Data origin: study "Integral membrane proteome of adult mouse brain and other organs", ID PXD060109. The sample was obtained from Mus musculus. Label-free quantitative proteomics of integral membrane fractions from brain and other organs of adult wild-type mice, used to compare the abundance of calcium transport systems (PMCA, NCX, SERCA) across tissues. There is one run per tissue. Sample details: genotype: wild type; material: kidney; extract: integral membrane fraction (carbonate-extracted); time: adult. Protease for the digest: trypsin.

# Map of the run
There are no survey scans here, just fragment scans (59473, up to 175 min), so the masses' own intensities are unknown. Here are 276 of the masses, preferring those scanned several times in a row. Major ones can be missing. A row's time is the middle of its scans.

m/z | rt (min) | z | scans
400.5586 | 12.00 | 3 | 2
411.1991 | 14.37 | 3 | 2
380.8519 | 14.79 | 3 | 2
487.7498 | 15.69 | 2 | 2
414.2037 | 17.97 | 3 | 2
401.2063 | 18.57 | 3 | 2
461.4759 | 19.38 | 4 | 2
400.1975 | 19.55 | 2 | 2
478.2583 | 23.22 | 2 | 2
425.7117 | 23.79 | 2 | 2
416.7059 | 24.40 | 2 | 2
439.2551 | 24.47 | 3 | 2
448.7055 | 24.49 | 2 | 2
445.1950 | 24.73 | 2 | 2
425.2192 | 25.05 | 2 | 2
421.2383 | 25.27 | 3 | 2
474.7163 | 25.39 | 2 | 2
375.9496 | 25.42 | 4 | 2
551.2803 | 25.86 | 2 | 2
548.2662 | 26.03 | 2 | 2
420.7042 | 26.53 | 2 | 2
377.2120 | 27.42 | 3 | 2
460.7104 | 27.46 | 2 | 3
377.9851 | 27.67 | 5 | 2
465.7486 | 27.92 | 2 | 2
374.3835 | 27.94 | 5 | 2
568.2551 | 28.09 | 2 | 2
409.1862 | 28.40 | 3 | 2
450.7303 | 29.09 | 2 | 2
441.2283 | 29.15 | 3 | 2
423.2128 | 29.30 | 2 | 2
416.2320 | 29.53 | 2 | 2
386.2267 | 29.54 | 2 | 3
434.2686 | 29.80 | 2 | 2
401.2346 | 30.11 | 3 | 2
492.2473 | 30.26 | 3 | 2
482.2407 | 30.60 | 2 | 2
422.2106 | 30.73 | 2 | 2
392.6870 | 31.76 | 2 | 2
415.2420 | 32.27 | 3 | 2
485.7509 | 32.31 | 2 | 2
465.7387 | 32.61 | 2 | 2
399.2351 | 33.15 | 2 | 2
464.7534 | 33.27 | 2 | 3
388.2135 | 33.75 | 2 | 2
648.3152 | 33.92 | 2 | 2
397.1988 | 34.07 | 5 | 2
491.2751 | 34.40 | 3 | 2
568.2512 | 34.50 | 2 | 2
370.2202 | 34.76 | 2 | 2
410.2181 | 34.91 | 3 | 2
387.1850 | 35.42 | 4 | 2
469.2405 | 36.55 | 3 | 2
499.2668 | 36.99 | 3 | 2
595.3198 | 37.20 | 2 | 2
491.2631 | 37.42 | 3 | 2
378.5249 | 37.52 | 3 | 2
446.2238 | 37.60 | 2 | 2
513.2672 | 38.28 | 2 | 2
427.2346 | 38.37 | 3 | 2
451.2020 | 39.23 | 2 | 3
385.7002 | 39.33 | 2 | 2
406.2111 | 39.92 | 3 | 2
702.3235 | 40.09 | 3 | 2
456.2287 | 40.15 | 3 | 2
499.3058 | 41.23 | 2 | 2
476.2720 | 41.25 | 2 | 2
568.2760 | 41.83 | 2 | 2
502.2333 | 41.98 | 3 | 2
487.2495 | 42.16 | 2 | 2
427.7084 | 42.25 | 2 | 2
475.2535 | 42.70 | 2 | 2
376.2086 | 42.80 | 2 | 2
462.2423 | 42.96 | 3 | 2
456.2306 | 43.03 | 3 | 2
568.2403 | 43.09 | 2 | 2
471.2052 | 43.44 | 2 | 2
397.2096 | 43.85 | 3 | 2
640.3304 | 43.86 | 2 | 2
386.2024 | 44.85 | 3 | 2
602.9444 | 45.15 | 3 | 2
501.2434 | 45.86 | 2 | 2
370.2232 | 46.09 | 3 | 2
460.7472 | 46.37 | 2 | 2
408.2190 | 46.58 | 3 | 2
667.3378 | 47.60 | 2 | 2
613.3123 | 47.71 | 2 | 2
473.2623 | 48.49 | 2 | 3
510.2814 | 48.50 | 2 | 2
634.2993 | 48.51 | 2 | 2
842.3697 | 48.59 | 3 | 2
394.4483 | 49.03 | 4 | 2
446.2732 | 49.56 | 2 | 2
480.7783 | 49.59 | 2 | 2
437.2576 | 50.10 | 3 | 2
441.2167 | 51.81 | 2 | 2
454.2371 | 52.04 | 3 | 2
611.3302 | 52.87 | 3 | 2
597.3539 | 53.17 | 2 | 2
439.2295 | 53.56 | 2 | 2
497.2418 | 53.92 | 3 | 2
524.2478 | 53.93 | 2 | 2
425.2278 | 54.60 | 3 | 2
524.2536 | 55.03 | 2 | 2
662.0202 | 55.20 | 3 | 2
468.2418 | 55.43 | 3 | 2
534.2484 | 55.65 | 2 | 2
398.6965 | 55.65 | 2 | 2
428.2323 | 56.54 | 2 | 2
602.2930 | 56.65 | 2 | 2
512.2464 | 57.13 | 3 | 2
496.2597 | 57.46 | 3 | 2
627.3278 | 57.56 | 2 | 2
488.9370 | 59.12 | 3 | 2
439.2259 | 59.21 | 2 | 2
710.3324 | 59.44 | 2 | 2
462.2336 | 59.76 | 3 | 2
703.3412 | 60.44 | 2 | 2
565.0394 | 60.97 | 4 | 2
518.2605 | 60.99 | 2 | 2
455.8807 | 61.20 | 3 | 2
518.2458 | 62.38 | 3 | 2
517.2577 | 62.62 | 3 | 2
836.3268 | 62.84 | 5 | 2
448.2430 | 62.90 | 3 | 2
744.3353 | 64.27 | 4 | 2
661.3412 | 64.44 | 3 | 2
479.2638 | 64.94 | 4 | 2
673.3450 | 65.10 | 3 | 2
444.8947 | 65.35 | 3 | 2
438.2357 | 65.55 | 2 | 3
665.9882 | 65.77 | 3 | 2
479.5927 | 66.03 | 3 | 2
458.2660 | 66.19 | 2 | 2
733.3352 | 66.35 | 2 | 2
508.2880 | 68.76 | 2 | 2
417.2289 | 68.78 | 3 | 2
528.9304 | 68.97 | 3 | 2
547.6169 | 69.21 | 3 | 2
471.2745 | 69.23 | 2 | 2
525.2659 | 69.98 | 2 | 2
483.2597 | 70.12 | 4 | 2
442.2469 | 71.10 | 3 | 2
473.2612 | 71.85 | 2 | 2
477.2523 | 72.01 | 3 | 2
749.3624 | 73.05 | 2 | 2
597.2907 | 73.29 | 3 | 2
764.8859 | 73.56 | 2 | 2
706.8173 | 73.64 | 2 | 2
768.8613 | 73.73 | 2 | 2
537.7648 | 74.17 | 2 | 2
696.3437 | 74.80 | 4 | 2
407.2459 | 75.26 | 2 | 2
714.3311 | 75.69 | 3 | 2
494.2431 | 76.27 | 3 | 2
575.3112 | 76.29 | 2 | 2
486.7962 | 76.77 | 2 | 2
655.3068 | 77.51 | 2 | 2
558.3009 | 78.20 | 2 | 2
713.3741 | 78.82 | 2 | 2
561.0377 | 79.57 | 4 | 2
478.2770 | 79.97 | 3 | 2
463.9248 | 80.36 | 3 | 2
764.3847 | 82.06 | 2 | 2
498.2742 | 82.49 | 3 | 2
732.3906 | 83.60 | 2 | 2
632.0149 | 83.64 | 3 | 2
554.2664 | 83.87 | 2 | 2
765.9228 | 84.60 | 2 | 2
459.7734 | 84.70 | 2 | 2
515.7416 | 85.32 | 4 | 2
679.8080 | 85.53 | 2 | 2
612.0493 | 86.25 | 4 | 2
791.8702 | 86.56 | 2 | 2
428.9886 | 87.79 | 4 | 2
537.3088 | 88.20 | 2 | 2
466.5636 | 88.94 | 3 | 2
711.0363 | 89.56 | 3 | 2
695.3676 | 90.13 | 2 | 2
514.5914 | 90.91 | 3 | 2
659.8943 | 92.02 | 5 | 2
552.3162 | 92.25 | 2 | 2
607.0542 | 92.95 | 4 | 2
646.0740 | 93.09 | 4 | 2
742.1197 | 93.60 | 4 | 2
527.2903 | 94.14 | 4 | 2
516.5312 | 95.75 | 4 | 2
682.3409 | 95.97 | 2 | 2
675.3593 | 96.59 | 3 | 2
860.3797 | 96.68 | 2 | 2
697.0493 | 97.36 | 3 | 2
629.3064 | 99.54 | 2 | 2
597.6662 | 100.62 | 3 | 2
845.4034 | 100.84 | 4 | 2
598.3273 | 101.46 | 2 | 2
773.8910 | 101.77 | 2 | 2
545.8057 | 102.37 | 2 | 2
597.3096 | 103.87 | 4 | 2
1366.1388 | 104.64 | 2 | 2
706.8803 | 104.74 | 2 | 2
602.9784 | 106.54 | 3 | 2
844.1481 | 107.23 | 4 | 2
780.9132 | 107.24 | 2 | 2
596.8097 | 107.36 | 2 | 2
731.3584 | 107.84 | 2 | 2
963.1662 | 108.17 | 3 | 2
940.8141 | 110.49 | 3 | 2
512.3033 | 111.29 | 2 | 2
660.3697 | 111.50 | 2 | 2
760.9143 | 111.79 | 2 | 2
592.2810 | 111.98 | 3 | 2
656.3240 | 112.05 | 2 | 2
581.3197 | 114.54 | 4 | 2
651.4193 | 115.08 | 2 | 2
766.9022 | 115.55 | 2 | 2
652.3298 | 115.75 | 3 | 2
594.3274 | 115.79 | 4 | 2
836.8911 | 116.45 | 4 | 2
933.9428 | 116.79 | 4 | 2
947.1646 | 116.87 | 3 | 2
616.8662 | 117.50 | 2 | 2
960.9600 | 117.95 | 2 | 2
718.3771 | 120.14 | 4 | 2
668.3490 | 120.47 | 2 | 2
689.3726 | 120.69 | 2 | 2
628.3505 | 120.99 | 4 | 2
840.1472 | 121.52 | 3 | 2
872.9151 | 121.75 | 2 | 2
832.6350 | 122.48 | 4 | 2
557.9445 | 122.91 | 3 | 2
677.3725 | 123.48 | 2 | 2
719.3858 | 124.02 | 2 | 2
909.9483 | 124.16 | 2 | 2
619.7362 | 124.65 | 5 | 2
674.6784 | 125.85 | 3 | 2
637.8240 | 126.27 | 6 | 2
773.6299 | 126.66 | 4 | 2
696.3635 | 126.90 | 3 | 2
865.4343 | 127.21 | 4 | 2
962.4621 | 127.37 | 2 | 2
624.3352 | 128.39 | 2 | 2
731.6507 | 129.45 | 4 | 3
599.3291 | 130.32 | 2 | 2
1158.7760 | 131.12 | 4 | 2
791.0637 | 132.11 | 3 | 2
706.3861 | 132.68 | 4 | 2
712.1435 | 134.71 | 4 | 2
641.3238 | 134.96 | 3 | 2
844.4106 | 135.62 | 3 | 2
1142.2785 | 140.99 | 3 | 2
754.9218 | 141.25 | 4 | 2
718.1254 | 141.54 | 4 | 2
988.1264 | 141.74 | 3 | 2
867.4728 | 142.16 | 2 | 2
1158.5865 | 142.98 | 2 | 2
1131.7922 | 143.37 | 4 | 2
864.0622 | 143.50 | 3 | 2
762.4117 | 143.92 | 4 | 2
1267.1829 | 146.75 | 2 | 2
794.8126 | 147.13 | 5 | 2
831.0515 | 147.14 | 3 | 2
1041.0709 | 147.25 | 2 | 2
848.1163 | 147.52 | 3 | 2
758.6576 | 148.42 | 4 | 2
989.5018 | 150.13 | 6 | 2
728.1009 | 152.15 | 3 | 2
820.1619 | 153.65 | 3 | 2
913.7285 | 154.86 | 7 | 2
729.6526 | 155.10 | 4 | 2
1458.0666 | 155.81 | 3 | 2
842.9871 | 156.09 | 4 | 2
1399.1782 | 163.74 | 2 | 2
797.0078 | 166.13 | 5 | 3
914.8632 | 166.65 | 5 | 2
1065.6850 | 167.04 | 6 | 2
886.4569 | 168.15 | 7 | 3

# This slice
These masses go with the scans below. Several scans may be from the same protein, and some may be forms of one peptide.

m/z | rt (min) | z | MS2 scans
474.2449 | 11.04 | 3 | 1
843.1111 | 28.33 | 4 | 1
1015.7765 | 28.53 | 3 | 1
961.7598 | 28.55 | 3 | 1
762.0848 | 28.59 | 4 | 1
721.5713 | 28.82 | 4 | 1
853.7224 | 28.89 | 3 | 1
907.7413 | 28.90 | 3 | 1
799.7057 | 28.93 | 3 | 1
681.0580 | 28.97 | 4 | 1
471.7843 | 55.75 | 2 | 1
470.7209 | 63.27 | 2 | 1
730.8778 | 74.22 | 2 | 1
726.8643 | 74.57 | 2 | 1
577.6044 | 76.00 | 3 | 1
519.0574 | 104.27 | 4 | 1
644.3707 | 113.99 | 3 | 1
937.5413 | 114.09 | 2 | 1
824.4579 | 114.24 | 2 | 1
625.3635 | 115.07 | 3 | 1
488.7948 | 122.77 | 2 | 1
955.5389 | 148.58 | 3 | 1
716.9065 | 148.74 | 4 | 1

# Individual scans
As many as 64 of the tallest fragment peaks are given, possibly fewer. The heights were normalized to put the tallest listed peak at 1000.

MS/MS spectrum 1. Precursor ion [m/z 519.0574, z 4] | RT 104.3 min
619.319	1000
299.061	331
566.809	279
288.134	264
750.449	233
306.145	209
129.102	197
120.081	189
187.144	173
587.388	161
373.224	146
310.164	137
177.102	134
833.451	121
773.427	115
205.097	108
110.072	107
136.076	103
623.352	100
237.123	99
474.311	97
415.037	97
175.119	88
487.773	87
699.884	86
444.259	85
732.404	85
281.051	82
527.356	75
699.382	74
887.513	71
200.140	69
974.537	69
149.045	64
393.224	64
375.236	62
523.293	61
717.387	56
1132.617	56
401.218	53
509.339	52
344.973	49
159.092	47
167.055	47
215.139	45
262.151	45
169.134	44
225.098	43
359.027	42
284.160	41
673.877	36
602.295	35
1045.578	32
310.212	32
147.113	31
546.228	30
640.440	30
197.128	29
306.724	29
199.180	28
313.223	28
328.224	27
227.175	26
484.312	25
Interpreted peaks:
* 175.119 = y1
* 262.151 = y2
* 375.236 = y3
* 587.388 = y5
* 750.449 = y6
* 887.513 = y7
* 444.259 = y7^2
* 974.537 = y8
* 487.773 = y8^2
* 1045.578 = y9
* 523.293 = y9^2
* 1132.617 = y10
* 566.809 = y10^2
* 623.352 = y11^2
* 673.877 = y12^2
* 717.387 = y13^2
* 200.140 = b2
* 313.223 = b3
* 527.356 = b5
* 640.440 = b6
* 509.339 = b5-18
* 310.212 = ILT-18 internal
* 328.224 = ILT internal
* 110.072 = imm. H
* 136.076 = imm. Y
Call: AKILTISTLSASHYIVISR [secure]

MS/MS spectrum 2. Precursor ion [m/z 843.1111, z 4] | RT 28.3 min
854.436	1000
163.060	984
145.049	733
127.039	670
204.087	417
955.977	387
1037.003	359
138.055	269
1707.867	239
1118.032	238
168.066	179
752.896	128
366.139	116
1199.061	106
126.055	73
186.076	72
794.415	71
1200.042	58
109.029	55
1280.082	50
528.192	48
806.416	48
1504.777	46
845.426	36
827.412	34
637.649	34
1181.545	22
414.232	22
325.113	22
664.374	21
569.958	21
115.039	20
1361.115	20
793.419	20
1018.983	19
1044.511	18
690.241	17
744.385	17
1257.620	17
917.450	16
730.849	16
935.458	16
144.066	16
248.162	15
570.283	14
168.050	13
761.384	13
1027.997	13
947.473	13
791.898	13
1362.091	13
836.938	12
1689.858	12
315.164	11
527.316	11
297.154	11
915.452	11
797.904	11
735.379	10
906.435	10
Interpreted peaks:
* 248.162 = y2
* 315.164 = b3
* 414.232 = b4
* 527.316 = b5
* 664.374 = b6
* 793.419 = b7
* 1044.511 = b10
* 1257.620 = b12
* 297.154 = b3-18
* 138.055 = oxonium HexNAc fragment
* 144.066 = oxonium HexNAc fragment
* 168.066 = oxonium HexNAc-2H2O
* 186.076 = oxonium HexNAc-H2O
* 204.087 = oxonium HexNAc
* 366.139 = oxonium HexHexNAc
* 528.192 = oxonium Hex2HexNAc
* 569.958 = Y1^3
* 637.649 = Y2^3
* 752.896 = Y0^2
* 854.436 = Y1^2
* 955.977 = Y2^2
* 1037.003 = Y3^2
* 1118.032 = Y4^2
* 1199.061 = Y5^2
* 1504.777 = Y0
* 1707.867 = Y1
Call: VSQVLHEGGHN[Glycan:HexNAc2Hex9]VTK [probable]

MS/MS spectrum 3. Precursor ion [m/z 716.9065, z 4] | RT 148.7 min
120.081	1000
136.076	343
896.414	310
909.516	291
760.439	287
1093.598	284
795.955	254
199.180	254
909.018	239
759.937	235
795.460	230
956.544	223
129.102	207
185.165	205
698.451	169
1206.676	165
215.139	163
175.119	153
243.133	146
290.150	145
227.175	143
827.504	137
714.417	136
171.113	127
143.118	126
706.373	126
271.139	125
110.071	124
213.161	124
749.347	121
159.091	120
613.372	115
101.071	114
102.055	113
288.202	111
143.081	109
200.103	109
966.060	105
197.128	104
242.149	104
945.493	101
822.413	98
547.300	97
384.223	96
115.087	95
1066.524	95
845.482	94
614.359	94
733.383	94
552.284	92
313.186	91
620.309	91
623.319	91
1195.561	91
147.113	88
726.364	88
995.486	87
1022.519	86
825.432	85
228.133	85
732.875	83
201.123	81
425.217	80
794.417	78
Interpreted peaks:
* 175.119 = y1
* 288.202 = y2
* 613.372 = y5
* 714.417 = y6
* 827.504 = y7
* 956.544 = y8
* 1093.598 = y9
* 547.300 = y9^2
* 1206.676 = y10
* 759.937 = y14^2
* 795.460 = y15^2
* 909.018 = y18^2
* 143.081 = b2
* 290.150 = b3
* 552.284 = b5
* 623.319 = b6
* 822.413 = b8
* 115.087 = a2
* 794.417 = a8
* 143.118 = VA-28 internal
* 171.113 = VA internal
* 197.128 = PV internal
* 199.180 = LL-28 internal
* 200.103 = AQ internal
* 215.139 = IT internal
* 227.175 = LL internal
* 228.133 = GAV internal
* 242.149 = QL internal
* 271.139 = AAQ internal
* 313.186 = AQL internal
* 384.223 = AAQL internal
* 101.071 = imm. Q
* 102.055 = imm. E
* 110.071 = imm. H
* 120.081 = imm. F
* 136.076 = imm. Y
* 760.439 = y14^2 M+1
* 795.955 = y15^2 M+1
* 909.516 = y18^2 M+1
Call: AAFYVAAQLLGAVAGAAILHEITPVEIR [secure]
Likely co-fragmented peptide: ELSSVDLVIEAVFEDMNLK (3+, m/z 717.70): y1 147.113, b2 243.133, y5 620.309, y6 749.347, y7 896.414, y8 995.486, y9 1066.524, y10 1195.561

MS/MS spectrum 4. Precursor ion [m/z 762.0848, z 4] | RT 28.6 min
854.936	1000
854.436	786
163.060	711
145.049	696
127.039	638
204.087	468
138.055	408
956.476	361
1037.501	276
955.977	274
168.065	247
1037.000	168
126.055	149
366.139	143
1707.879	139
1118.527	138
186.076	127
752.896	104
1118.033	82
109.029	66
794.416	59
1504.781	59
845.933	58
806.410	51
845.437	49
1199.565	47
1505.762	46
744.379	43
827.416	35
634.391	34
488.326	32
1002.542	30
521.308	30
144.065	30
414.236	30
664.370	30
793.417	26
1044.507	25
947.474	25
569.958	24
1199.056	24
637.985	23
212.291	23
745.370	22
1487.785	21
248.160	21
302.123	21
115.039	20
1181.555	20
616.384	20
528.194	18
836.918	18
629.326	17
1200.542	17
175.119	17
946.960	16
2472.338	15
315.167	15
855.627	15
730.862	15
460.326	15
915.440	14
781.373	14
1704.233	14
Interpreted peaks:
* 248.160 = y2
* 315.167 = b3
* 414.236 = b4
* 664.370 = b6
* 793.417 = b7
* 1044.507 = b10
* 629.326 = b12^2
* 138.055 = oxonium HexNAc fragment
* 144.065 = oxonium HexNAc fragment
* 168.065 = oxonium HexNAc-2H2O
* 186.076 = oxonium HexNAc-H2O
* 204.087 = oxonium HexNAc
* 366.139 = oxonium HexHexNAc
* 528.194 = oxonium Hex2HexNAc
* 569.958 = Y1^3
* 752.896 = Y0^2
* 854.436 = Y1^2
* 955.977 = Y2^2
* 1037.000 = Y3^2
* 1118.033 = Y4^2
* 1199.056 = Y5^2
* 1504.781 = Y0
* 1707.879 = Y1
* 854.936 = Y1^2 M+1
* 956.476 = Y2^2 M+1
* 1037.501 = Y3^2 M+1
* 1118.527 = Y4^2 M+1
* 1199.565 = Y5^2 M+1
Call: VSQVLHEGGHN[Glycan:HexNAc2Hex7]VTK [probable]

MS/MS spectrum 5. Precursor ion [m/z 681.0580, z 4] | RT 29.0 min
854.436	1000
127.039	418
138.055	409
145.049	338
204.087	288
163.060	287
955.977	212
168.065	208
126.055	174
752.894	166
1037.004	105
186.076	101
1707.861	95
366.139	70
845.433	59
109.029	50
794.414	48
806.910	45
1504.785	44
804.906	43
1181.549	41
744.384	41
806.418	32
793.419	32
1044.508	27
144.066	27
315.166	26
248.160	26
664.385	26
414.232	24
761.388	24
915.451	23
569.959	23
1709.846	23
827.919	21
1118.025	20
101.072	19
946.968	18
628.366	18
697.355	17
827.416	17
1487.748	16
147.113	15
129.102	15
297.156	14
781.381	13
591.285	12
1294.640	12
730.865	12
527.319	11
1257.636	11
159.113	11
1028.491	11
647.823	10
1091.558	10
Interpreted peaks:
* 147.113 = y1
* 248.160 = y2
* 1091.558 = y10
* 315.166 = b3
* 414.232 = b4
* 527.319 = b5
* 664.385 = b6
* 793.419 = b7
* 1257.636 = b12
* 129.102 = y1-18
* 297.156 = b3-18
* 159.113 = a2
* 138.055 = oxonium HexNAc fragment
* 144.066 = oxonium HexNAc fragment
* 168.065 = oxonium HexNAc-2H2O
* 186.076 = oxonium HexNAc-H2O
* 204.087 = oxonium HexNAc
* 366.139 = oxonium HexHexNAc
* 569.959 = Y1^3
* 752.894 = Y0^2
* 854.436 = Y1^2
* 955.977 = Y2^2
* 1037.004 = Y3^2
* 1118.025 = Y4^2
* 1504.785 = Y0
* 1707.861 = Y1
* 101.072 = imm. Q
Call: VSQVLHEGGHN[Glycan:HexNAc2Hex5]VTK [probable]

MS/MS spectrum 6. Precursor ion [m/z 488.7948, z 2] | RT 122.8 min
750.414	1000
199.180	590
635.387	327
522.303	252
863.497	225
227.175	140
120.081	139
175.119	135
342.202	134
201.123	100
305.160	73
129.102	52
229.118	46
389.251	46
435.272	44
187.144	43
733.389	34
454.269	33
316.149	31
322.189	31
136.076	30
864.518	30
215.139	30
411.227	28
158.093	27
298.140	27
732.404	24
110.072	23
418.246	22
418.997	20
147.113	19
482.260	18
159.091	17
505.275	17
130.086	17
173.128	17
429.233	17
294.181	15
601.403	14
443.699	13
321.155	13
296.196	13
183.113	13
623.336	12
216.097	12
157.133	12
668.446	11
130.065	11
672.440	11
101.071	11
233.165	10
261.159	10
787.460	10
Interpreted peaks:
* 175.119 = y1
* 322.189 = y2
* 435.272 = y3
* 522.303 = y4
* 635.387 = y5
* 750.414 = y6
* 863.497 = y7
* 227.175 = b2
* 342.202 = b3
* 158.093 = y1-17
* 305.160 = y2-17
* 418.246 = y3-17
* 505.275 = y4-17
* 732.404 = y6-18
* 733.389 = y6-17
* 199.180 = a2
* 173.128 = IS-28 internal
* 183.113 = IS-18 internal
* 201.123 = IS internal
* 229.118 = LD internal
* 233.165 = LF-28 internal
* 261.159 = LF internal
* 298.140 = DIS-18 internal
* 316.149 = DIS internal
* 429.233 = LDIS internal
* 120.081 = imm. F
Call: LLDISLFR [secure]

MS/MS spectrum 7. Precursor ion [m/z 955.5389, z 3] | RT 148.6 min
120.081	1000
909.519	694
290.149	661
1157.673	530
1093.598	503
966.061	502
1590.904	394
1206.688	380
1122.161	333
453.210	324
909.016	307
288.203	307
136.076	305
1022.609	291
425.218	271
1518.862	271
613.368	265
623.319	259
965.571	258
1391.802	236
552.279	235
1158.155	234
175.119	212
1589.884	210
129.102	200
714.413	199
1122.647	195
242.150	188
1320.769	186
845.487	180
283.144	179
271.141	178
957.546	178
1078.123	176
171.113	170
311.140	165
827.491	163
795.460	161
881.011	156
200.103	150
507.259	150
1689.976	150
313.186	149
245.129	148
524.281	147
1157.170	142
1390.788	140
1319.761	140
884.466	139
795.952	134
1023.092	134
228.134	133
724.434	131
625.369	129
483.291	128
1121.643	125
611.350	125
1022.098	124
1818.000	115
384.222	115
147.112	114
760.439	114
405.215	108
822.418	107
Same neutral mass as scan 3, in a different charge state and at about the same time. Shared peaks include scan 3's y2, y5, y6, y7, y9, y10, y15^2 and y18^2.
Interpreted peaks:
* 175.119 = y1
* 288.203 = y2
* 613.368 = y5
* 714.413 = y6
* 827.491 = y7
* 1093.598 = y9
* 1206.688 = y10
* 1319.761 = y11
* 1390.788 = y12
* 1518.862 = y14
* 1589.884 = y15
* 795.460 = y15^2
* 909.016 = y18^2
* 965.571 = y19^2
* 1022.098 = y20^2
* 1121.643 = y22^2
* 1157.170 = y23^2
* 290.149 = b3
* 453.210 = b4
* 552.279 = b5
* 623.319 = b6
* 822.418 = b8
* 425.218 = a4
* 171.113 = VA internal
* 200.103 = AQ internal
* 228.134 = GAV internal
* 242.150 = QL internal
* 271.141 = AAQ internal
* 283.144 = FY-28 internal
* 311.140 = FY internal
* 313.186 = AQL internal
* 384.222 = AAQL internal
* 405.215 = YVAA internal
* 120.081 = imm. F
* 136.076 = imm. Y
* 1320.769 = y11 M+1
* 1391.802 = y12 M+1
Call: AAFYVAAQLLGAVAGAAILHEITPVEIR [secure]

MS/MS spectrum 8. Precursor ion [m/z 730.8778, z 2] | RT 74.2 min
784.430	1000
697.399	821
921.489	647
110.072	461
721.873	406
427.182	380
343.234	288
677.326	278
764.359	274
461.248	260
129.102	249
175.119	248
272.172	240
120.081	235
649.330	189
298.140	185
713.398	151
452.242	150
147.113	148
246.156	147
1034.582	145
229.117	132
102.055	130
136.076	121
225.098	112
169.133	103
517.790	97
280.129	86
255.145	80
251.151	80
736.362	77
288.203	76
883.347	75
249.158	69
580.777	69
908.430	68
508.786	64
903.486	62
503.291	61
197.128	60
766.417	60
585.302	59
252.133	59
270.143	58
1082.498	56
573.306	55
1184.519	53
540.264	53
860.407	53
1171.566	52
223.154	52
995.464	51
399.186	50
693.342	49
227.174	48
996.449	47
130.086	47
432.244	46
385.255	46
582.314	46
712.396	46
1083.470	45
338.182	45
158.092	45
Interpreted peaks:
* 175.119 = y1
* 272.172 = y2
* 385.255 = y3
* 697.399 = y6
* 784.430 = y7
* 921.489 = y8
* 461.248 = y8^2
* 1034.582 = y9
* 517.790 = y9^2
* 582.314 = y10^2
* 298.140 = b3
* 427.182 = b4
* 540.264 = b5
* 677.326 = b6
* 764.359 = b7
* 158.092 = y1-17
* 255.145 = y2-17
* 766.417 = y7-18
* 903.486 = y8-18
* 452.242 = y8-18^2
* 508.786 = y9-18^2
* 573.306 = y10-18^2
* 280.129 = b3-18
* 1171.566 = b11-18
* 270.143 = a3
* 399.186 = a4
* 649.330 = a6
* 736.362 = a7
* 721.873 = precursor-18^2
* 223.154 = LH-28 internal
* 225.098 = HS internal
* 229.117 = VE internal
* 251.151 = LH internal
* 338.182 = LHS internal
* 102.055 = imm. E
* 110.072 = imm. H
Call: [Gln->pyro-Glu]-QSVELHSPQSLPR [secure]

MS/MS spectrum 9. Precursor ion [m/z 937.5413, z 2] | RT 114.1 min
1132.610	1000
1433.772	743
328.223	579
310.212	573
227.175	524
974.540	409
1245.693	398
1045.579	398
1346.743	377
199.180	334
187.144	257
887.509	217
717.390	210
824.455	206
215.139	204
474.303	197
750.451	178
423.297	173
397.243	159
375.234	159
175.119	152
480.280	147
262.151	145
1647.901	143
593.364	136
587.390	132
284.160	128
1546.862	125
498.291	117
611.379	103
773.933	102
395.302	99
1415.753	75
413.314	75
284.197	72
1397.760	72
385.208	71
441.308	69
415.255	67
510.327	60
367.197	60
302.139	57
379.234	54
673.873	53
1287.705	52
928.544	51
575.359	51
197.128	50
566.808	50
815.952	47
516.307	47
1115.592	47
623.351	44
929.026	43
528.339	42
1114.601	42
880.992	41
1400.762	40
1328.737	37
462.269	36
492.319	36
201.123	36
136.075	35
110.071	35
Compared with scan 1, the neutral mass is about 199.13 Da lighter. The peaks in common include that scan's y7, y8, y9, y10, y10^2, y11^2, y12^2 and y13^2. Moved by the same mass: that scan's b5 to 328.223 (b3 here), b6 to 441.308 (b4 here).
Interpreted peaks:
* 175.119 = y1
* 262.151 = y2
* 375.234 = y3
* 474.303 = y4
* 587.390 = y5
* 750.451 = y6
* 887.509 = y7
* 974.540 = y8
* 1045.579 = y9
* 1132.610 = y10
* 566.808 = y10^2
* 1245.693 = y11
* 623.351 = y11^2
* 1346.743 = y12
* 673.873 = y12^2
* 1433.772 = y13
* 717.390 = y13^2
* 1546.862 = y14
* 773.933 = y14^2
* 1647.901 = y15
* 824.455 = y15^2
* 880.992 = y16^2
* 227.175 = b2
* 328.223 = b3
* 441.308 = b4
* 528.339 = b5
* 1114.601 = y10-18
* 1115.592 = y10-17
* 1328.737 = y12-18
* 1415.753 = y13-18
* 310.212 = b3-18
* 423.297 = b4-18
* 510.327 = b5-18
* 611.379 = b6-18
* 199.180 = a2
* 413.314 = a4
* 929.026 = precursor-17^2
* 187.144 = LT-28 internal
* 197.128 = LT-18 internal
* 201.123 = IS internal
* 215.139 = LT internal
* 415.255 = LTIS internal
* 110.071 = imm. H
* 136.075 = imm. Y
Call: ILTISTLSASHYIVISR [secure]

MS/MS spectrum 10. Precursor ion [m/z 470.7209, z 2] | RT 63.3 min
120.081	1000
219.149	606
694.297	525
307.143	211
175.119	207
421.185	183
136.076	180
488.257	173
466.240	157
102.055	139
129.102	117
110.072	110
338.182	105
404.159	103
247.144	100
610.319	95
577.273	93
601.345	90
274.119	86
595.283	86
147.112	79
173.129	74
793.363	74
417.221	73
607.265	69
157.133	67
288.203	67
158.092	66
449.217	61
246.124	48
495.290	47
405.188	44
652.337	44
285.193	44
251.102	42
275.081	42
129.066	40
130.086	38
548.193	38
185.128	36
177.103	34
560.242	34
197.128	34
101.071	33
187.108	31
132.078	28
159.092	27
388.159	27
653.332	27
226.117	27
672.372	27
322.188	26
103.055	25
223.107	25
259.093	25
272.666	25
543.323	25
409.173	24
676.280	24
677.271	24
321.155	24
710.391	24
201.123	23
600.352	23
Interpreted peaks:
* 147.112 = y1
* 307.143 = y2
* 421.185 = y3
* 607.265 = y4
* 694.297 = y5
* 793.363 = y6
* 247.144 = b2
* 129.102 = y1-18
* 130.086 = y1-17
* 404.159 = y3-17
* 676.280 = y5-18
* 677.271 = y5-17
* 219.149 = a2
* 187.108 = VS internal
* 246.124 = SW-28 internal
* 274.119 = SW internal
* 275.081 = NC[Carbamidomethyl] internal
* 388.159 = SWN internal
* 548.193 = SWNC[Carbamidomethyl] internal
* 120.081 = imm. F
* 159.092 = imm. W
Call: FVSWNC[Carbamidomethyl]K [secure]

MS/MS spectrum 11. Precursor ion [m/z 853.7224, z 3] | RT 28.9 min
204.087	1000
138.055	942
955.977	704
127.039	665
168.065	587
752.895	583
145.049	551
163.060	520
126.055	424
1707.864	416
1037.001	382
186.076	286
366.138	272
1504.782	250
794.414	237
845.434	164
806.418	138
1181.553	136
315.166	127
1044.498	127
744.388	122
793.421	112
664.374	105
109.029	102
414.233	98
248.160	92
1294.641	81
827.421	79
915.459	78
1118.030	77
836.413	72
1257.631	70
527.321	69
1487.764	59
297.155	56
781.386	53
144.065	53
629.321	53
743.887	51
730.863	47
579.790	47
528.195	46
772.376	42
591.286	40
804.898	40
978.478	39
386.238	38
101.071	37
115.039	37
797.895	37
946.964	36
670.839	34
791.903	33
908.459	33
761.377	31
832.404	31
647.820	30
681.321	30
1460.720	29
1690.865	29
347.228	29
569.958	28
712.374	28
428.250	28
Interpreted peaks:
* 248.160 = y2
* 347.228 = y3
* 712.374 = y7
* 978.478 = y9
* 315.166 = b3
* 414.233 = b4
* 527.321 = b5
* 664.374 = b6
* 793.421 = b7
* 579.790 = b11^2
* 1257.631 = b12
* 629.321 = b12^2
* 297.155 = b3-18
* 670.839 = b13-18^2
* 386.238 = a4
* 138.055 = oxonium HexNAc fragment
* 144.065 = oxonium HexNAc fragment
* 168.065 = oxonium HexNAc-2H2O
* 186.076 = oxonium HexNAc-H2O
* 204.087 = oxonium HexNAc
* 366.138 = oxonium HexHexNAc
* 528.195 = oxonium Hex2HexNAc
* 569.958 = Y1^3
* 752.895 = Y0^2
* 955.977 = Y2^2
* 1037.001 = Y3^2
* 1118.030 = Y4^2
* 1504.782 = Y0
* 1707.864 = Y1
* 428.250 = SQVL internal
* 101.071 = imm. Q
Call: VSQVLHEGGHN[Glycan:HexNAc2Hex4]VTK [probable]

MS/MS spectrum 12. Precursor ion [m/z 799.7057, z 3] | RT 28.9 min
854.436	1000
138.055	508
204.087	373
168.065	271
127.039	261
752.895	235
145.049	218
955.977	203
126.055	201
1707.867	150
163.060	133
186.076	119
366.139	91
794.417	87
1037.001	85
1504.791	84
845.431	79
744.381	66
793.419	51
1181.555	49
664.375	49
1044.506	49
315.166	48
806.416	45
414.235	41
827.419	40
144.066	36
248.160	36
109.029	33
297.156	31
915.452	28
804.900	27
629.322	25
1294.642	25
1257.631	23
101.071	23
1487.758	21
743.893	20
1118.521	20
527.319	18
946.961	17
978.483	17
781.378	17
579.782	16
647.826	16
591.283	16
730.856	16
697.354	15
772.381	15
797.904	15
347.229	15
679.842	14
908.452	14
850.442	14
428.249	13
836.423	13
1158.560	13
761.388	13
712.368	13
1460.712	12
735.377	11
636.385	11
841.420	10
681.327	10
Interpreted peaks:
* 248.160 = y2
* 347.229 = y3
* 712.368 = y7
* 841.420 = y8
* 978.483 = y9
* 315.166 = b3
* 414.235 = b4
* 527.319 = b5
* 664.375 = b6
* 793.419 = b7
* 850.442 = b8
* 1044.506 = b10
* 1158.560 = b11
* 579.782 = b11^2
* 1257.631 = b12
* 629.322 = b12^2
* 679.842 = b13^2
* 297.156 = b3-18
* 636.385 = a6
* 138.055 = oxonium HexNAc fragment
* 144.066 = oxonium HexNAc fragment
* 168.065 = oxonium HexNAc-2H2O
* 186.076 = oxonium HexNAc-H2O
* 204.087 = oxonium HexNAc
* 366.139 = oxonium HexHexNAc
* 752.895 = Y0^2
* 854.436 = Y1^2
* 955.977 = Y2^2
* 1037.001 = Y3^2
* 1504.791 = Y0
* 1707.867 = Y1
* 428.249 = SQVL internal
* 101.071 = imm. Q
Call: VSQVLHEGGHN[Glycan:HexNAc2Hex3]VTK [probable]

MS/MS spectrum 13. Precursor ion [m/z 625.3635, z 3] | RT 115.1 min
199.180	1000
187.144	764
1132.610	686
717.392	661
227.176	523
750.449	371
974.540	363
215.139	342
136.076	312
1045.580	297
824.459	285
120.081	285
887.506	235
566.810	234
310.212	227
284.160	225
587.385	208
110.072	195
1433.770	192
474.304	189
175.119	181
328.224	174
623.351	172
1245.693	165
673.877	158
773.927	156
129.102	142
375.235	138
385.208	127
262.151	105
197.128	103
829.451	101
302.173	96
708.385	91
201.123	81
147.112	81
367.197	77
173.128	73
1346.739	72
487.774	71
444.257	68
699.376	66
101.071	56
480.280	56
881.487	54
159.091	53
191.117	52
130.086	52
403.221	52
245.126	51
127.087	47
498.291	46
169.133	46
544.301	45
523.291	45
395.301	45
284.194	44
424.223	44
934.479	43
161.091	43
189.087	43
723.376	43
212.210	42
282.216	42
Same neutral mass as scan 9, in a different charge state. Shared peaks include that scan's y11, y11^2, y12, y12^2, y13, y13^2, y14^2 and y15^2.
Interpreted peaks:
* 175.119 = y1
* 262.151 = y2
* 375.235 = y3
* 474.304 = y4
* 587.385 = y5
* 750.449 = y6
* 887.506 = y7
* 444.257 = y7^2
* 974.540 = y8
* 487.774 = y8^2
* 1045.580 = y9
* 523.291 = y9^2
* 1132.610 = y10
* 566.810 = y10^2
* 1245.693 = y11
* 623.351 = y11^2
* 1346.739 = y12
* 673.877 = y12^2
* 1433.770 = y13
* 717.392 = y13^2
* 773.927 = y14^2
* 824.459 = y15^2
* 227.176 = b2
* 328.224 = b3
* 245.126 = y2-17
* 708.385 = y13-18^2
* 310.212 = b3-18
* 199.180 = a2
* 161.091 = ST-28 internal
* 173.128 = IS-28 internal
* 187.144 = LT-28 internal
* 189.087 = ST internal
* 197.128 = LT-18 internal
* 201.123 = IS internal
* 215.139 = LT internal
* 284.160 = TIS-18 internal
* 302.173 = TIS internal
* 403.221 = TIST internal
* 110.072 = imm. H
* 136.076 = imm. Y
Call: ILTISTLSASHYIVISR [secure]

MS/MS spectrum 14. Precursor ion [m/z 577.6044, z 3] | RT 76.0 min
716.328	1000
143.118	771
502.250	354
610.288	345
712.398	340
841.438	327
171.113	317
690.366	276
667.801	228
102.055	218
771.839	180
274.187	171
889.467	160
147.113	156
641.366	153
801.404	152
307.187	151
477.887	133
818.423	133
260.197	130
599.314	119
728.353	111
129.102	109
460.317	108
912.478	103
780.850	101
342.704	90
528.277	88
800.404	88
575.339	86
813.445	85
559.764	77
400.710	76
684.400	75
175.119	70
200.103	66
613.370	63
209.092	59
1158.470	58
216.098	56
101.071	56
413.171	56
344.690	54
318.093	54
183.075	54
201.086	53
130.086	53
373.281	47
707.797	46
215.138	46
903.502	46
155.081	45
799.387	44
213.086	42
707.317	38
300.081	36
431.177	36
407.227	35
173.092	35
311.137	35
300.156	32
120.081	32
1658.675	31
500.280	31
Interpreted peaks:
* 175.119 = y1
* 274.187 = y2
* 344.690 = y5^2
* 502.250 = y7^2
* 559.764 = y8^2
* 610.288 = y9^2
* 667.801 = y10^2
* 716.328 = y11^2
* 477.887 = y11^3
* 780.850 = y12^2
* 171.113 = b2
* 300.156 = b3
* 707.317 = y11-18^2
* 771.839 = y12-18^2
* 143.118 = a2
* 213.086 = PD internal
* 102.055 = imm. E
Call: GLEPDTDWEEREVR [secure]
Likely co-fragmented peptide: IERELAEAQDDSILK (3+, m/z 577.30): y1 147.113, y2 260.197, y3 373.281, b4 528.277, y5 575.339, y6 690.366, b6 712.398, y7 818.423, b7 841.438, y8 889.467, b8 912.478

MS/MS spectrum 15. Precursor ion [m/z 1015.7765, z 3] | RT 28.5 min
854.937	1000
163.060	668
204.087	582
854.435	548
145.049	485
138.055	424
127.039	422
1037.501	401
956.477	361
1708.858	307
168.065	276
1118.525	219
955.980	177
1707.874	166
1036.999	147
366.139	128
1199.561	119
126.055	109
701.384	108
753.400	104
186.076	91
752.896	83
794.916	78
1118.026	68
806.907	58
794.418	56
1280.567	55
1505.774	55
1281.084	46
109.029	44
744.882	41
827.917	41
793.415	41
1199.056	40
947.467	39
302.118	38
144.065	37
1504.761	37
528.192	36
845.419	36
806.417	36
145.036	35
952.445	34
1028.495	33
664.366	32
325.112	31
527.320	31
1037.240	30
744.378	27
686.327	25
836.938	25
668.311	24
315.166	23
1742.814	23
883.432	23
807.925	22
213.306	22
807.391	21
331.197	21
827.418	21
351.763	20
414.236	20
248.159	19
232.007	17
Interpreted peaks:
* 248.159 = y2
* 315.166 = b3
* 414.236 = b4
* 527.320 = b5
* 664.366 = b6
* 793.415 = b7
* 138.055 = oxonium HexNAc fragment
* 144.065 = oxonium HexNAc fragment
* 168.065 = oxonium HexNAc-2H2O
* 186.076 = oxonium HexNAc-H2O
* 204.087 = oxonium HexNAc
* 366.139 = oxonium HexHexNAc
* 528.192 = oxonium Hex2HexNAc
* 752.896 = Y0^2
* 854.435 = Y1^2
* 955.980 = Y2^2
* 1036.999 = Y3^2
* 1118.026 = Y4^2
* 1199.056 = Y5^2
* 1504.761 = Y0
* 1707.874 = Y1
* 753.400 = Y0^2 M+1
* 854.937 = Y1^2 M+1
* 956.477 = Y2^2 M+1
* 1505.774 = Y0 M+1
Call: VSQVLHEGGHN[Glycan:HexNAc2Hex7]VTK [probable]

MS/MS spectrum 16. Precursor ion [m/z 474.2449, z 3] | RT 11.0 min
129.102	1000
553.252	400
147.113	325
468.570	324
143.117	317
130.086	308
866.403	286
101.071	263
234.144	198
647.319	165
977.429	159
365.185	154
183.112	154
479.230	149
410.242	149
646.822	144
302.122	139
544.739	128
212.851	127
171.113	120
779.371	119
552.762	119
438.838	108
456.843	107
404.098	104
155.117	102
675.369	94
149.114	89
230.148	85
Interpreted peaks:
* 147.113 = y1
* 234.144 = y2
* 365.185 = y3
* 479.230 = y4
* 779.371 = y7
* 866.403 = y8
* 646.822 = y12^2
* 129.102 = y1-18
* 130.086 = y1-17
* 977.429 = y9-17
* 552.762 = y10-18^2
* 553.252 = y10-17^2
* 183.112 = b2-17
* 410.242 = b4-17
* 468.570 = precursor-17^3
* 143.117 = AV-28 internal
* 171.113 = AV internal
* 101.071 = imm. Q
* 647.319 = y12^2 M+1
Call: KAVQQSGDKNMSK [secure]

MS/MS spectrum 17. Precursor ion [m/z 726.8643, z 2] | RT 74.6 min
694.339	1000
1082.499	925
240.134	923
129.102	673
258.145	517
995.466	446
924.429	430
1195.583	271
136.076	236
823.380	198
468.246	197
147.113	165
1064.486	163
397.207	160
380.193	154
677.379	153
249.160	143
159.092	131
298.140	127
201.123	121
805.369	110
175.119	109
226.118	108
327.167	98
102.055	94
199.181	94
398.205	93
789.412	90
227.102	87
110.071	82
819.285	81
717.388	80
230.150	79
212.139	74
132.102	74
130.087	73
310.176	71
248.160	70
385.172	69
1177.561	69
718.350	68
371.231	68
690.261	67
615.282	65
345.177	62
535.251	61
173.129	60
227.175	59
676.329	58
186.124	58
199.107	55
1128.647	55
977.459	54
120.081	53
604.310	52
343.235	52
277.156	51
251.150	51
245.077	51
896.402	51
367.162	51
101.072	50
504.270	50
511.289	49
Interpreted peaks:
* 147.113 = y1
* 310.176 = y2
* 397.207 = y3
* 468.246 = y4
* 694.339 = y6
* 823.380 = y7
* 924.429 = y8
* 995.466 = y9
* 1082.499 = y10
* 1195.583 = y11
* 258.145 = b3
* 371.231 = b4
* 129.102 = y1-18
* 130.087 = y1-17
* 676.329 = y6-18
* 805.369 = y7-18
* 977.459 = y9-18
* 1064.486 = y10-18
* 1177.561 = y11-18
* 240.134 = b3-18
* 511.289 = b6-18
* 230.150 = a3
* 343.235 = a4
* 718.350 = precursor-17^2
* 173.129 = SI-28 internal
* 199.107 = EP-28 internal
* 199.181 = IL-28 internal
* 201.123 = SI internal
* 227.102 = EP internal
* 227.175 = IL internal
* 298.140 = PEA internal
* 385.172 = PEAS internal
* 102.055 = imm. E
* 136.076 = imm. Y
Call: GSILSATEPEASYK [secure]

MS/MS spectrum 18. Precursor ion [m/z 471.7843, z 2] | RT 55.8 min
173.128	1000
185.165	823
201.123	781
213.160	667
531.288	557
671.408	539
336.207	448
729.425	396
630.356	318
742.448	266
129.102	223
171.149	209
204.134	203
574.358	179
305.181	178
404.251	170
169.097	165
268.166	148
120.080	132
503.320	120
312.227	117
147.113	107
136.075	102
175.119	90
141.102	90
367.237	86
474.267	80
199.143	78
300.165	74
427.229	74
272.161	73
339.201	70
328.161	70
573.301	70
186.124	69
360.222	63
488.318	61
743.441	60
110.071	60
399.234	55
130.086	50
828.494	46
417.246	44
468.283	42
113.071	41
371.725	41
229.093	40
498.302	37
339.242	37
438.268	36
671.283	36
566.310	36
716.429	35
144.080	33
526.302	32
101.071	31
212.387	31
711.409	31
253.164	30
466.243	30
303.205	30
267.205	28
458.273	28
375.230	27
Interpreted peaks:
* 147.113 = y1
* 204.134 = y2
* 305.181 = y3
* 404.251 = y4
* 503.320 = y5
* 574.358 = y6
* 671.408 = y7
* 336.207 = y7^2
* 742.448 = y8
* 371.725 = y8^2
* 201.123 = b2
* 272.161 = b3
* 129.102 = y1-18
* 130.086 = y1-17
* 186.124 = y2-18
* 173.128 = a2
* 141.102 = AP-28 internal
* 169.097 = AP internal
* 171.149 = VV-28 internal
* 199.143 = VV internal
* 268.166 = PAV internal
* 339.201 = APAV internal
* 468.283 = PAVVT internal
Call: SLAPAVVTGK [secure]

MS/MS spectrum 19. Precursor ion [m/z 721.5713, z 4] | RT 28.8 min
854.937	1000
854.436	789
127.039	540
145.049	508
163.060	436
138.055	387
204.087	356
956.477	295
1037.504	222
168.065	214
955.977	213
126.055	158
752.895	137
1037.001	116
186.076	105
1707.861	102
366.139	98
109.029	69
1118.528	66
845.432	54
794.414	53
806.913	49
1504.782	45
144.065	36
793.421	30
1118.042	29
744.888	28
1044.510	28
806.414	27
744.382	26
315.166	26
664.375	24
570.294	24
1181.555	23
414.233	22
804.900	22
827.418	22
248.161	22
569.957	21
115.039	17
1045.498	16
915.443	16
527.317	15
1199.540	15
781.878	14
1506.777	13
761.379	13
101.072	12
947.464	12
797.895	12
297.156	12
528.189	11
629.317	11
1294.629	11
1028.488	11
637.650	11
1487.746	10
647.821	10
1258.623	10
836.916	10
Interpreted peaks:
* 248.161 = y2
* 315.166 = b3
* 414.233 = b4
* 527.317 = b5
* 664.375 = b6
* 793.421 = b7
* 1044.510 = b10
* 629.317 = b12^2
* 297.156 = b3-18
* 138.055 = oxonium HexNAc fragment
* 144.065 = oxonium HexNAc fragment
* 168.065 = oxonium HexNAc-2H2O
* 186.076 = oxonium HexNAc-H2O
* 204.087 = oxonium HexNAc
* 366.139 = oxonium HexHexNAc
* 528.189 = oxonium Hex2HexNAc
* 569.957 = Y1^3
* 637.650 = Y2^3
* 752.895 = Y0^2
* 854.436 = Y1^2
* 955.977 = Y2^2
* 1037.001 = Y3^2
* 1118.042 = Y4^2
* 1504.782 = Y0
* 1707.861 = Y1
* 101.072 = imm. Q
* 570.294 = Y1^3 M+1
* 854.937 = Y1^2 M+1
* 956.477 = Y2^2 M+1
* 1037.504 = Y3^2 M+1
Call: VSQVLHEGGHN[Glycan:HexNAc2Hex6]VTK [probable]

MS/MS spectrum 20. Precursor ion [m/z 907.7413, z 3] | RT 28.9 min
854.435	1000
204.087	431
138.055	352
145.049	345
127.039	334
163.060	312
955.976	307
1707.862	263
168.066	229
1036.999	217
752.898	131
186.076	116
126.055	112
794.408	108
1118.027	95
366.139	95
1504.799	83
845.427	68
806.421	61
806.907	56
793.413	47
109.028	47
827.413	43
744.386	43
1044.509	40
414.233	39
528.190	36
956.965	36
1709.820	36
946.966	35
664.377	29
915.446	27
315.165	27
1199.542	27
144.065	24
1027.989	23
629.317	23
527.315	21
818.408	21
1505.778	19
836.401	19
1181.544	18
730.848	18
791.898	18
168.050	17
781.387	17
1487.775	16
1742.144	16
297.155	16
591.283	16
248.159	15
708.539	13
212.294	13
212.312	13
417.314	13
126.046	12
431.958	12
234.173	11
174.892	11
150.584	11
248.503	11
Interpreted peaks:
* 248.159 = y2
* 315.165 = b3
* 414.233 = b4
* 527.315 = b5
* 664.377 = b6
* 793.413 = b7
* 1044.509 = b10
* 629.317 = b12^2
* 297.155 = b3-18
* 138.055 = oxonium HexNAc fragment
* 144.065 = oxonium HexNAc fragment
* 168.066 = oxonium HexNAc-2H2O
* 186.076 = oxonium HexNAc-H2O
* 204.087 = oxonium HexNAc
* 366.139 = oxonium HexHexNAc
* 528.190 = oxonium Hex2HexNAc
* 752.898 = Y0^2
* 854.435 = Y1^2
* 955.976 = Y2^2
* 1036.999 = Y3^2
* 1118.027 = Y4^2
* 1707.862 = Y1
Call: VSQVLHEGGHN[Glycan:HexNAc2Hex5]VTK [probable]

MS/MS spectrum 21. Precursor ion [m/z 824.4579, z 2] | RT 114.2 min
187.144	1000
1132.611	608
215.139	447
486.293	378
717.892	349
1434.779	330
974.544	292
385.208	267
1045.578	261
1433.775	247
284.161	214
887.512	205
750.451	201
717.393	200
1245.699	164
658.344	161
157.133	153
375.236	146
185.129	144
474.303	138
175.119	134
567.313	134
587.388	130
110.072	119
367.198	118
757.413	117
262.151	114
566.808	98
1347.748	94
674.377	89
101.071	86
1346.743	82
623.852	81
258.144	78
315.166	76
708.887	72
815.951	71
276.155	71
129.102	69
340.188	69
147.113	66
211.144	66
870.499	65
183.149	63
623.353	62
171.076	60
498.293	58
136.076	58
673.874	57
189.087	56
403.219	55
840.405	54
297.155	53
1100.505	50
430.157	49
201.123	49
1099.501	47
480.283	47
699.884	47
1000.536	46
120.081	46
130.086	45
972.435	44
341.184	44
Against scan 9, the neutral mass is about 226.17 Da lighter. Recurring here: that scan's y10, y10^2, y11, y11^2, y12, y12^2, y13 and y13^2. Moved by the same mass: that scan's b4 to 215.139 (b2 here).
Interpreted peaks:
* 175.119 = y1
* 262.151 = y2
* 375.236 = y3
* 474.303 = y4
* 587.388 = y5
* 750.451 = y6
* 887.512 = y7
* 974.544 = y8
* 1045.578 = y9
* 1132.611 = y10
* 566.808 = y10^2
* 1245.699 = y11
* 623.353 = y11^2
* 1346.743 = y12
* 673.874 = y12^2
* 1433.775 = y13
* 717.393 = y13^2
* 215.139 = b2
* 403.219 = b4
* 674.377 = b7
* 284.161 = b3-18
* 385.208 = b4-18
* 498.293 = b5-18
* 187.144 = a2
* 815.951 = precursor-17^2
* 171.076 = ST-18 internal
* 189.087 = ST internal
* 201.123 = IS internal
* 110.072 = imm. H
* 136.076 = imm. Y
* 567.313 = y10^2 M+1
* 623.852 = y11^2 M+1
* 717.892 = y13^2 M+1
* 1347.748 = y12 M+1
* 1434.779 = y13 M+1
Call: TISTLSASHYIVISR [secure]

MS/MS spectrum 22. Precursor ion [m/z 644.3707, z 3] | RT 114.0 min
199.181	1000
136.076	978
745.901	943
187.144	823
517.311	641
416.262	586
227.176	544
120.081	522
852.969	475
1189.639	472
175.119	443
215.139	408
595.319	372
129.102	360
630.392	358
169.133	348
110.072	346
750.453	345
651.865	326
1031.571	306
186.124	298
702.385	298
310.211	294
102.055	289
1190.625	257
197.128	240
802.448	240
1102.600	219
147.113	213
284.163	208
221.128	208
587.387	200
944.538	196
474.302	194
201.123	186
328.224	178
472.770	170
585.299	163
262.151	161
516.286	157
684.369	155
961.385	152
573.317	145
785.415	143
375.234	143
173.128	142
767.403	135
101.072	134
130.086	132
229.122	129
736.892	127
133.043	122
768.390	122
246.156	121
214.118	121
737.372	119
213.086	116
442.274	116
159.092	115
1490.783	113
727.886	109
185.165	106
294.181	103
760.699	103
Against scan 13, the neutral mass is about 57.02 Da heavier. Recurring here: that scan's b2, b3, y1, y2, y3, y4, y5 and y6. Shifted by that mass, divided by the ion's charge: that scan's y7 to 944.538, y7^2 to 472.770, y8 to 1031.571, y8^2 to 516.286, y9 to 1102.600.
Interpreted peaks:
* 175.119 = y1
* 262.151 = y2
* 375.234 = y3
* 474.302 = y4
* 587.387 = y5
* 750.453 = y6
* 944.538 = y7
* 472.770 = y7^2
* 1031.571 = y8
* 516.286 = y8^2
* 1102.600 = y9
* 1189.639 = y10
* 595.319 = y10^2
* 651.865 = y11^2
* 702.385 = y12^2
* 1490.783 = y13
* 745.901 = y13^2
* 802.448 = y14^2
* 852.969 = y15^2
* 227.176 = b2
* 328.224 = b3
* 736.892 = y13-18^2
* 310.211 = b3-18
* 199.181 = a2
* 173.128 = IS-28 internal
* 187.144 = LT-28 internal
* 197.128 = LT-18 internal
* 201.123 = IS internal
* 215.139 = LT internal
* 110.072 = imm. H
* 136.076 = imm. Y
Call: ILTISTLSASH[Carbamidomethyl]YIVISR [probable]

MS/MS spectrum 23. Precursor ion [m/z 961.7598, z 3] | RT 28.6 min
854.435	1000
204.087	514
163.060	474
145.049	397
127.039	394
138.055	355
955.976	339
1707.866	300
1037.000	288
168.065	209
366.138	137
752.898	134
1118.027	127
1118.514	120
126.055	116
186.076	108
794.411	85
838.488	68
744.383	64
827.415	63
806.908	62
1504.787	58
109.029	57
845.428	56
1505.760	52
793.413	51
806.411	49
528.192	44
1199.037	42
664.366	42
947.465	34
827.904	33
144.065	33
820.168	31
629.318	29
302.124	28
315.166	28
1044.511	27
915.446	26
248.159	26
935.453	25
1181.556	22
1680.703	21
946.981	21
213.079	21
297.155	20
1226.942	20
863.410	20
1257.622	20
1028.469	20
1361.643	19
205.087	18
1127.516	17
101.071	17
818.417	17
Interpreted peaks:
* 248.159 = y2
* 315.166 = b3
* 664.366 = b6
* 793.413 = b7
* 1044.511 = b10
* 1257.622 = b12
* 629.318 = b12^2
* 297.155 = b3-18
* 138.055 = oxonium HexNAc fragment
* 144.065 = oxonium HexNAc fragment
* 168.065 = oxonium HexNAc-2H2O
* 186.076 = oxonium HexNAc-H2O
* 204.087 = oxonium HexNAc
* 366.138 = oxonium HexHexNAc
* 528.192 = oxonium Hex2HexNAc
* 752.898 = Y0^2
* 854.435 = Y1^2
* 955.976 = Y2^2
* 1037.000 = Y3^2
* 1118.027 = Y4^2
* 1199.037 = Y5^2
* 1504.787 = Y0
* 1707.866 = Y1
* 101.071 = imm. Q
* 205.087 = oxonium HexNAc M+1
Call: VSQVLHEGGHN[Glycan:HexNAc2Hex6]VTK [probable]

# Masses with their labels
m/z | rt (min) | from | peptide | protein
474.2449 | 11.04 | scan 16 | KAVQQSGDKNMSK | UPF0729 protein C18orf32 homolog (Q91WE4)
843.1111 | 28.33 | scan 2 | VSQVLHEGGHN[Glycan:HexNAc2Hex9]VTK | Ugt3a2
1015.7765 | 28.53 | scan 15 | VSQVLHEGGHN[Glycan:HexNAc2Hex7]VTK | Ugt3a2
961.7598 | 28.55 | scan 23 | VSQVLHEGGHN[Glycan:HexNAc2Hex6]VTK | Ugt3a2
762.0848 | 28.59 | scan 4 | VSQVLHEGGHN[Glycan:HexNAc2Hex7]VTK | Ugt3a2
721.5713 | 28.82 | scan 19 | VSQVLHEGGHN[Glycan:HexNAc2Hex6]VTK | Ugt3a2
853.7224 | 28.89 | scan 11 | VSQVLHEGGHN[Glycan:HexNAc2Hex4]VTK | Ugt3a2
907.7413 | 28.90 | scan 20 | VSQVLHEGGHN[Glycan:HexNAc2Hex5]VTK | Ugt3a2
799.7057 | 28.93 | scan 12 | VSQVLHEGGHN[Glycan:HexNAc2Hex3]VTK | Ugt3a2
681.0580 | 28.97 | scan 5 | VSQVLHEGGHN[Glycan:HexNAc2Hex5]VTK | Ugt3a2
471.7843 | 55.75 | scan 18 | SLAPAVVTGK | Aqp2
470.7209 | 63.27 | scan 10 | FVSWNC[Carbamidomethyl]K | Slc16a4
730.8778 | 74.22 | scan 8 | [Gln->pyro-Glu]-QSVELHSPQSLPR | Aqp2
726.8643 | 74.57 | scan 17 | GSILSATEPEASYK | Slc16a4
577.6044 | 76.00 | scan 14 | GLEPDTDWEEREVR | Aqp2
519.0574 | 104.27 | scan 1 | AKILTISTLSASHYIVISR | Ugt3a2
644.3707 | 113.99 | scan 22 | ILTISTLSASH[Carbamidomethyl]YIVISR | Ugt3a2
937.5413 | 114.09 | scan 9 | ILTISTLSASHYIVISR | Ugt3a2
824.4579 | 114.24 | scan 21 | TISTLSASHYIVISR | Ugt3a2
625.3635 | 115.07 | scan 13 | ILTISTLSASHYIVISR | Ugt3a2
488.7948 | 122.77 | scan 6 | LLDISLFR | Slc16a4
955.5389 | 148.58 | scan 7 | AAFYVAAQLLGAVAGAAILHEITPVEIR | Aqp2
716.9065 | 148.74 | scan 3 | AAFYVAAQLLGAVAGAAILHEITPVEIR | Aqp2

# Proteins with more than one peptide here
- Scans 1, 2, 4, 5, 9, 11, 12, 13, 15, 19, 20, 21, 22 and 23: 4 peptides of UDP-glucuronosyltransferase 3A2 (Ugt3a2, Q8JZZ0). These scans cover residues 23-55 of its 523 residues.
- Scans 3, 7, 8, 14 and 18: 4 peptides of Aquaporin-2 (Aqp2, P56402). These scans cover residues 86-113, 188-197, 239-252 and 255-267 of its 271 residues.
- Scans 6, 10 and 17: 3 peptides of Monocarboxylate transporter 5 (Slc16a4, Q8R0M8). These scans cover residues 212-225, 286-292 and 295-302 of its 500 residues.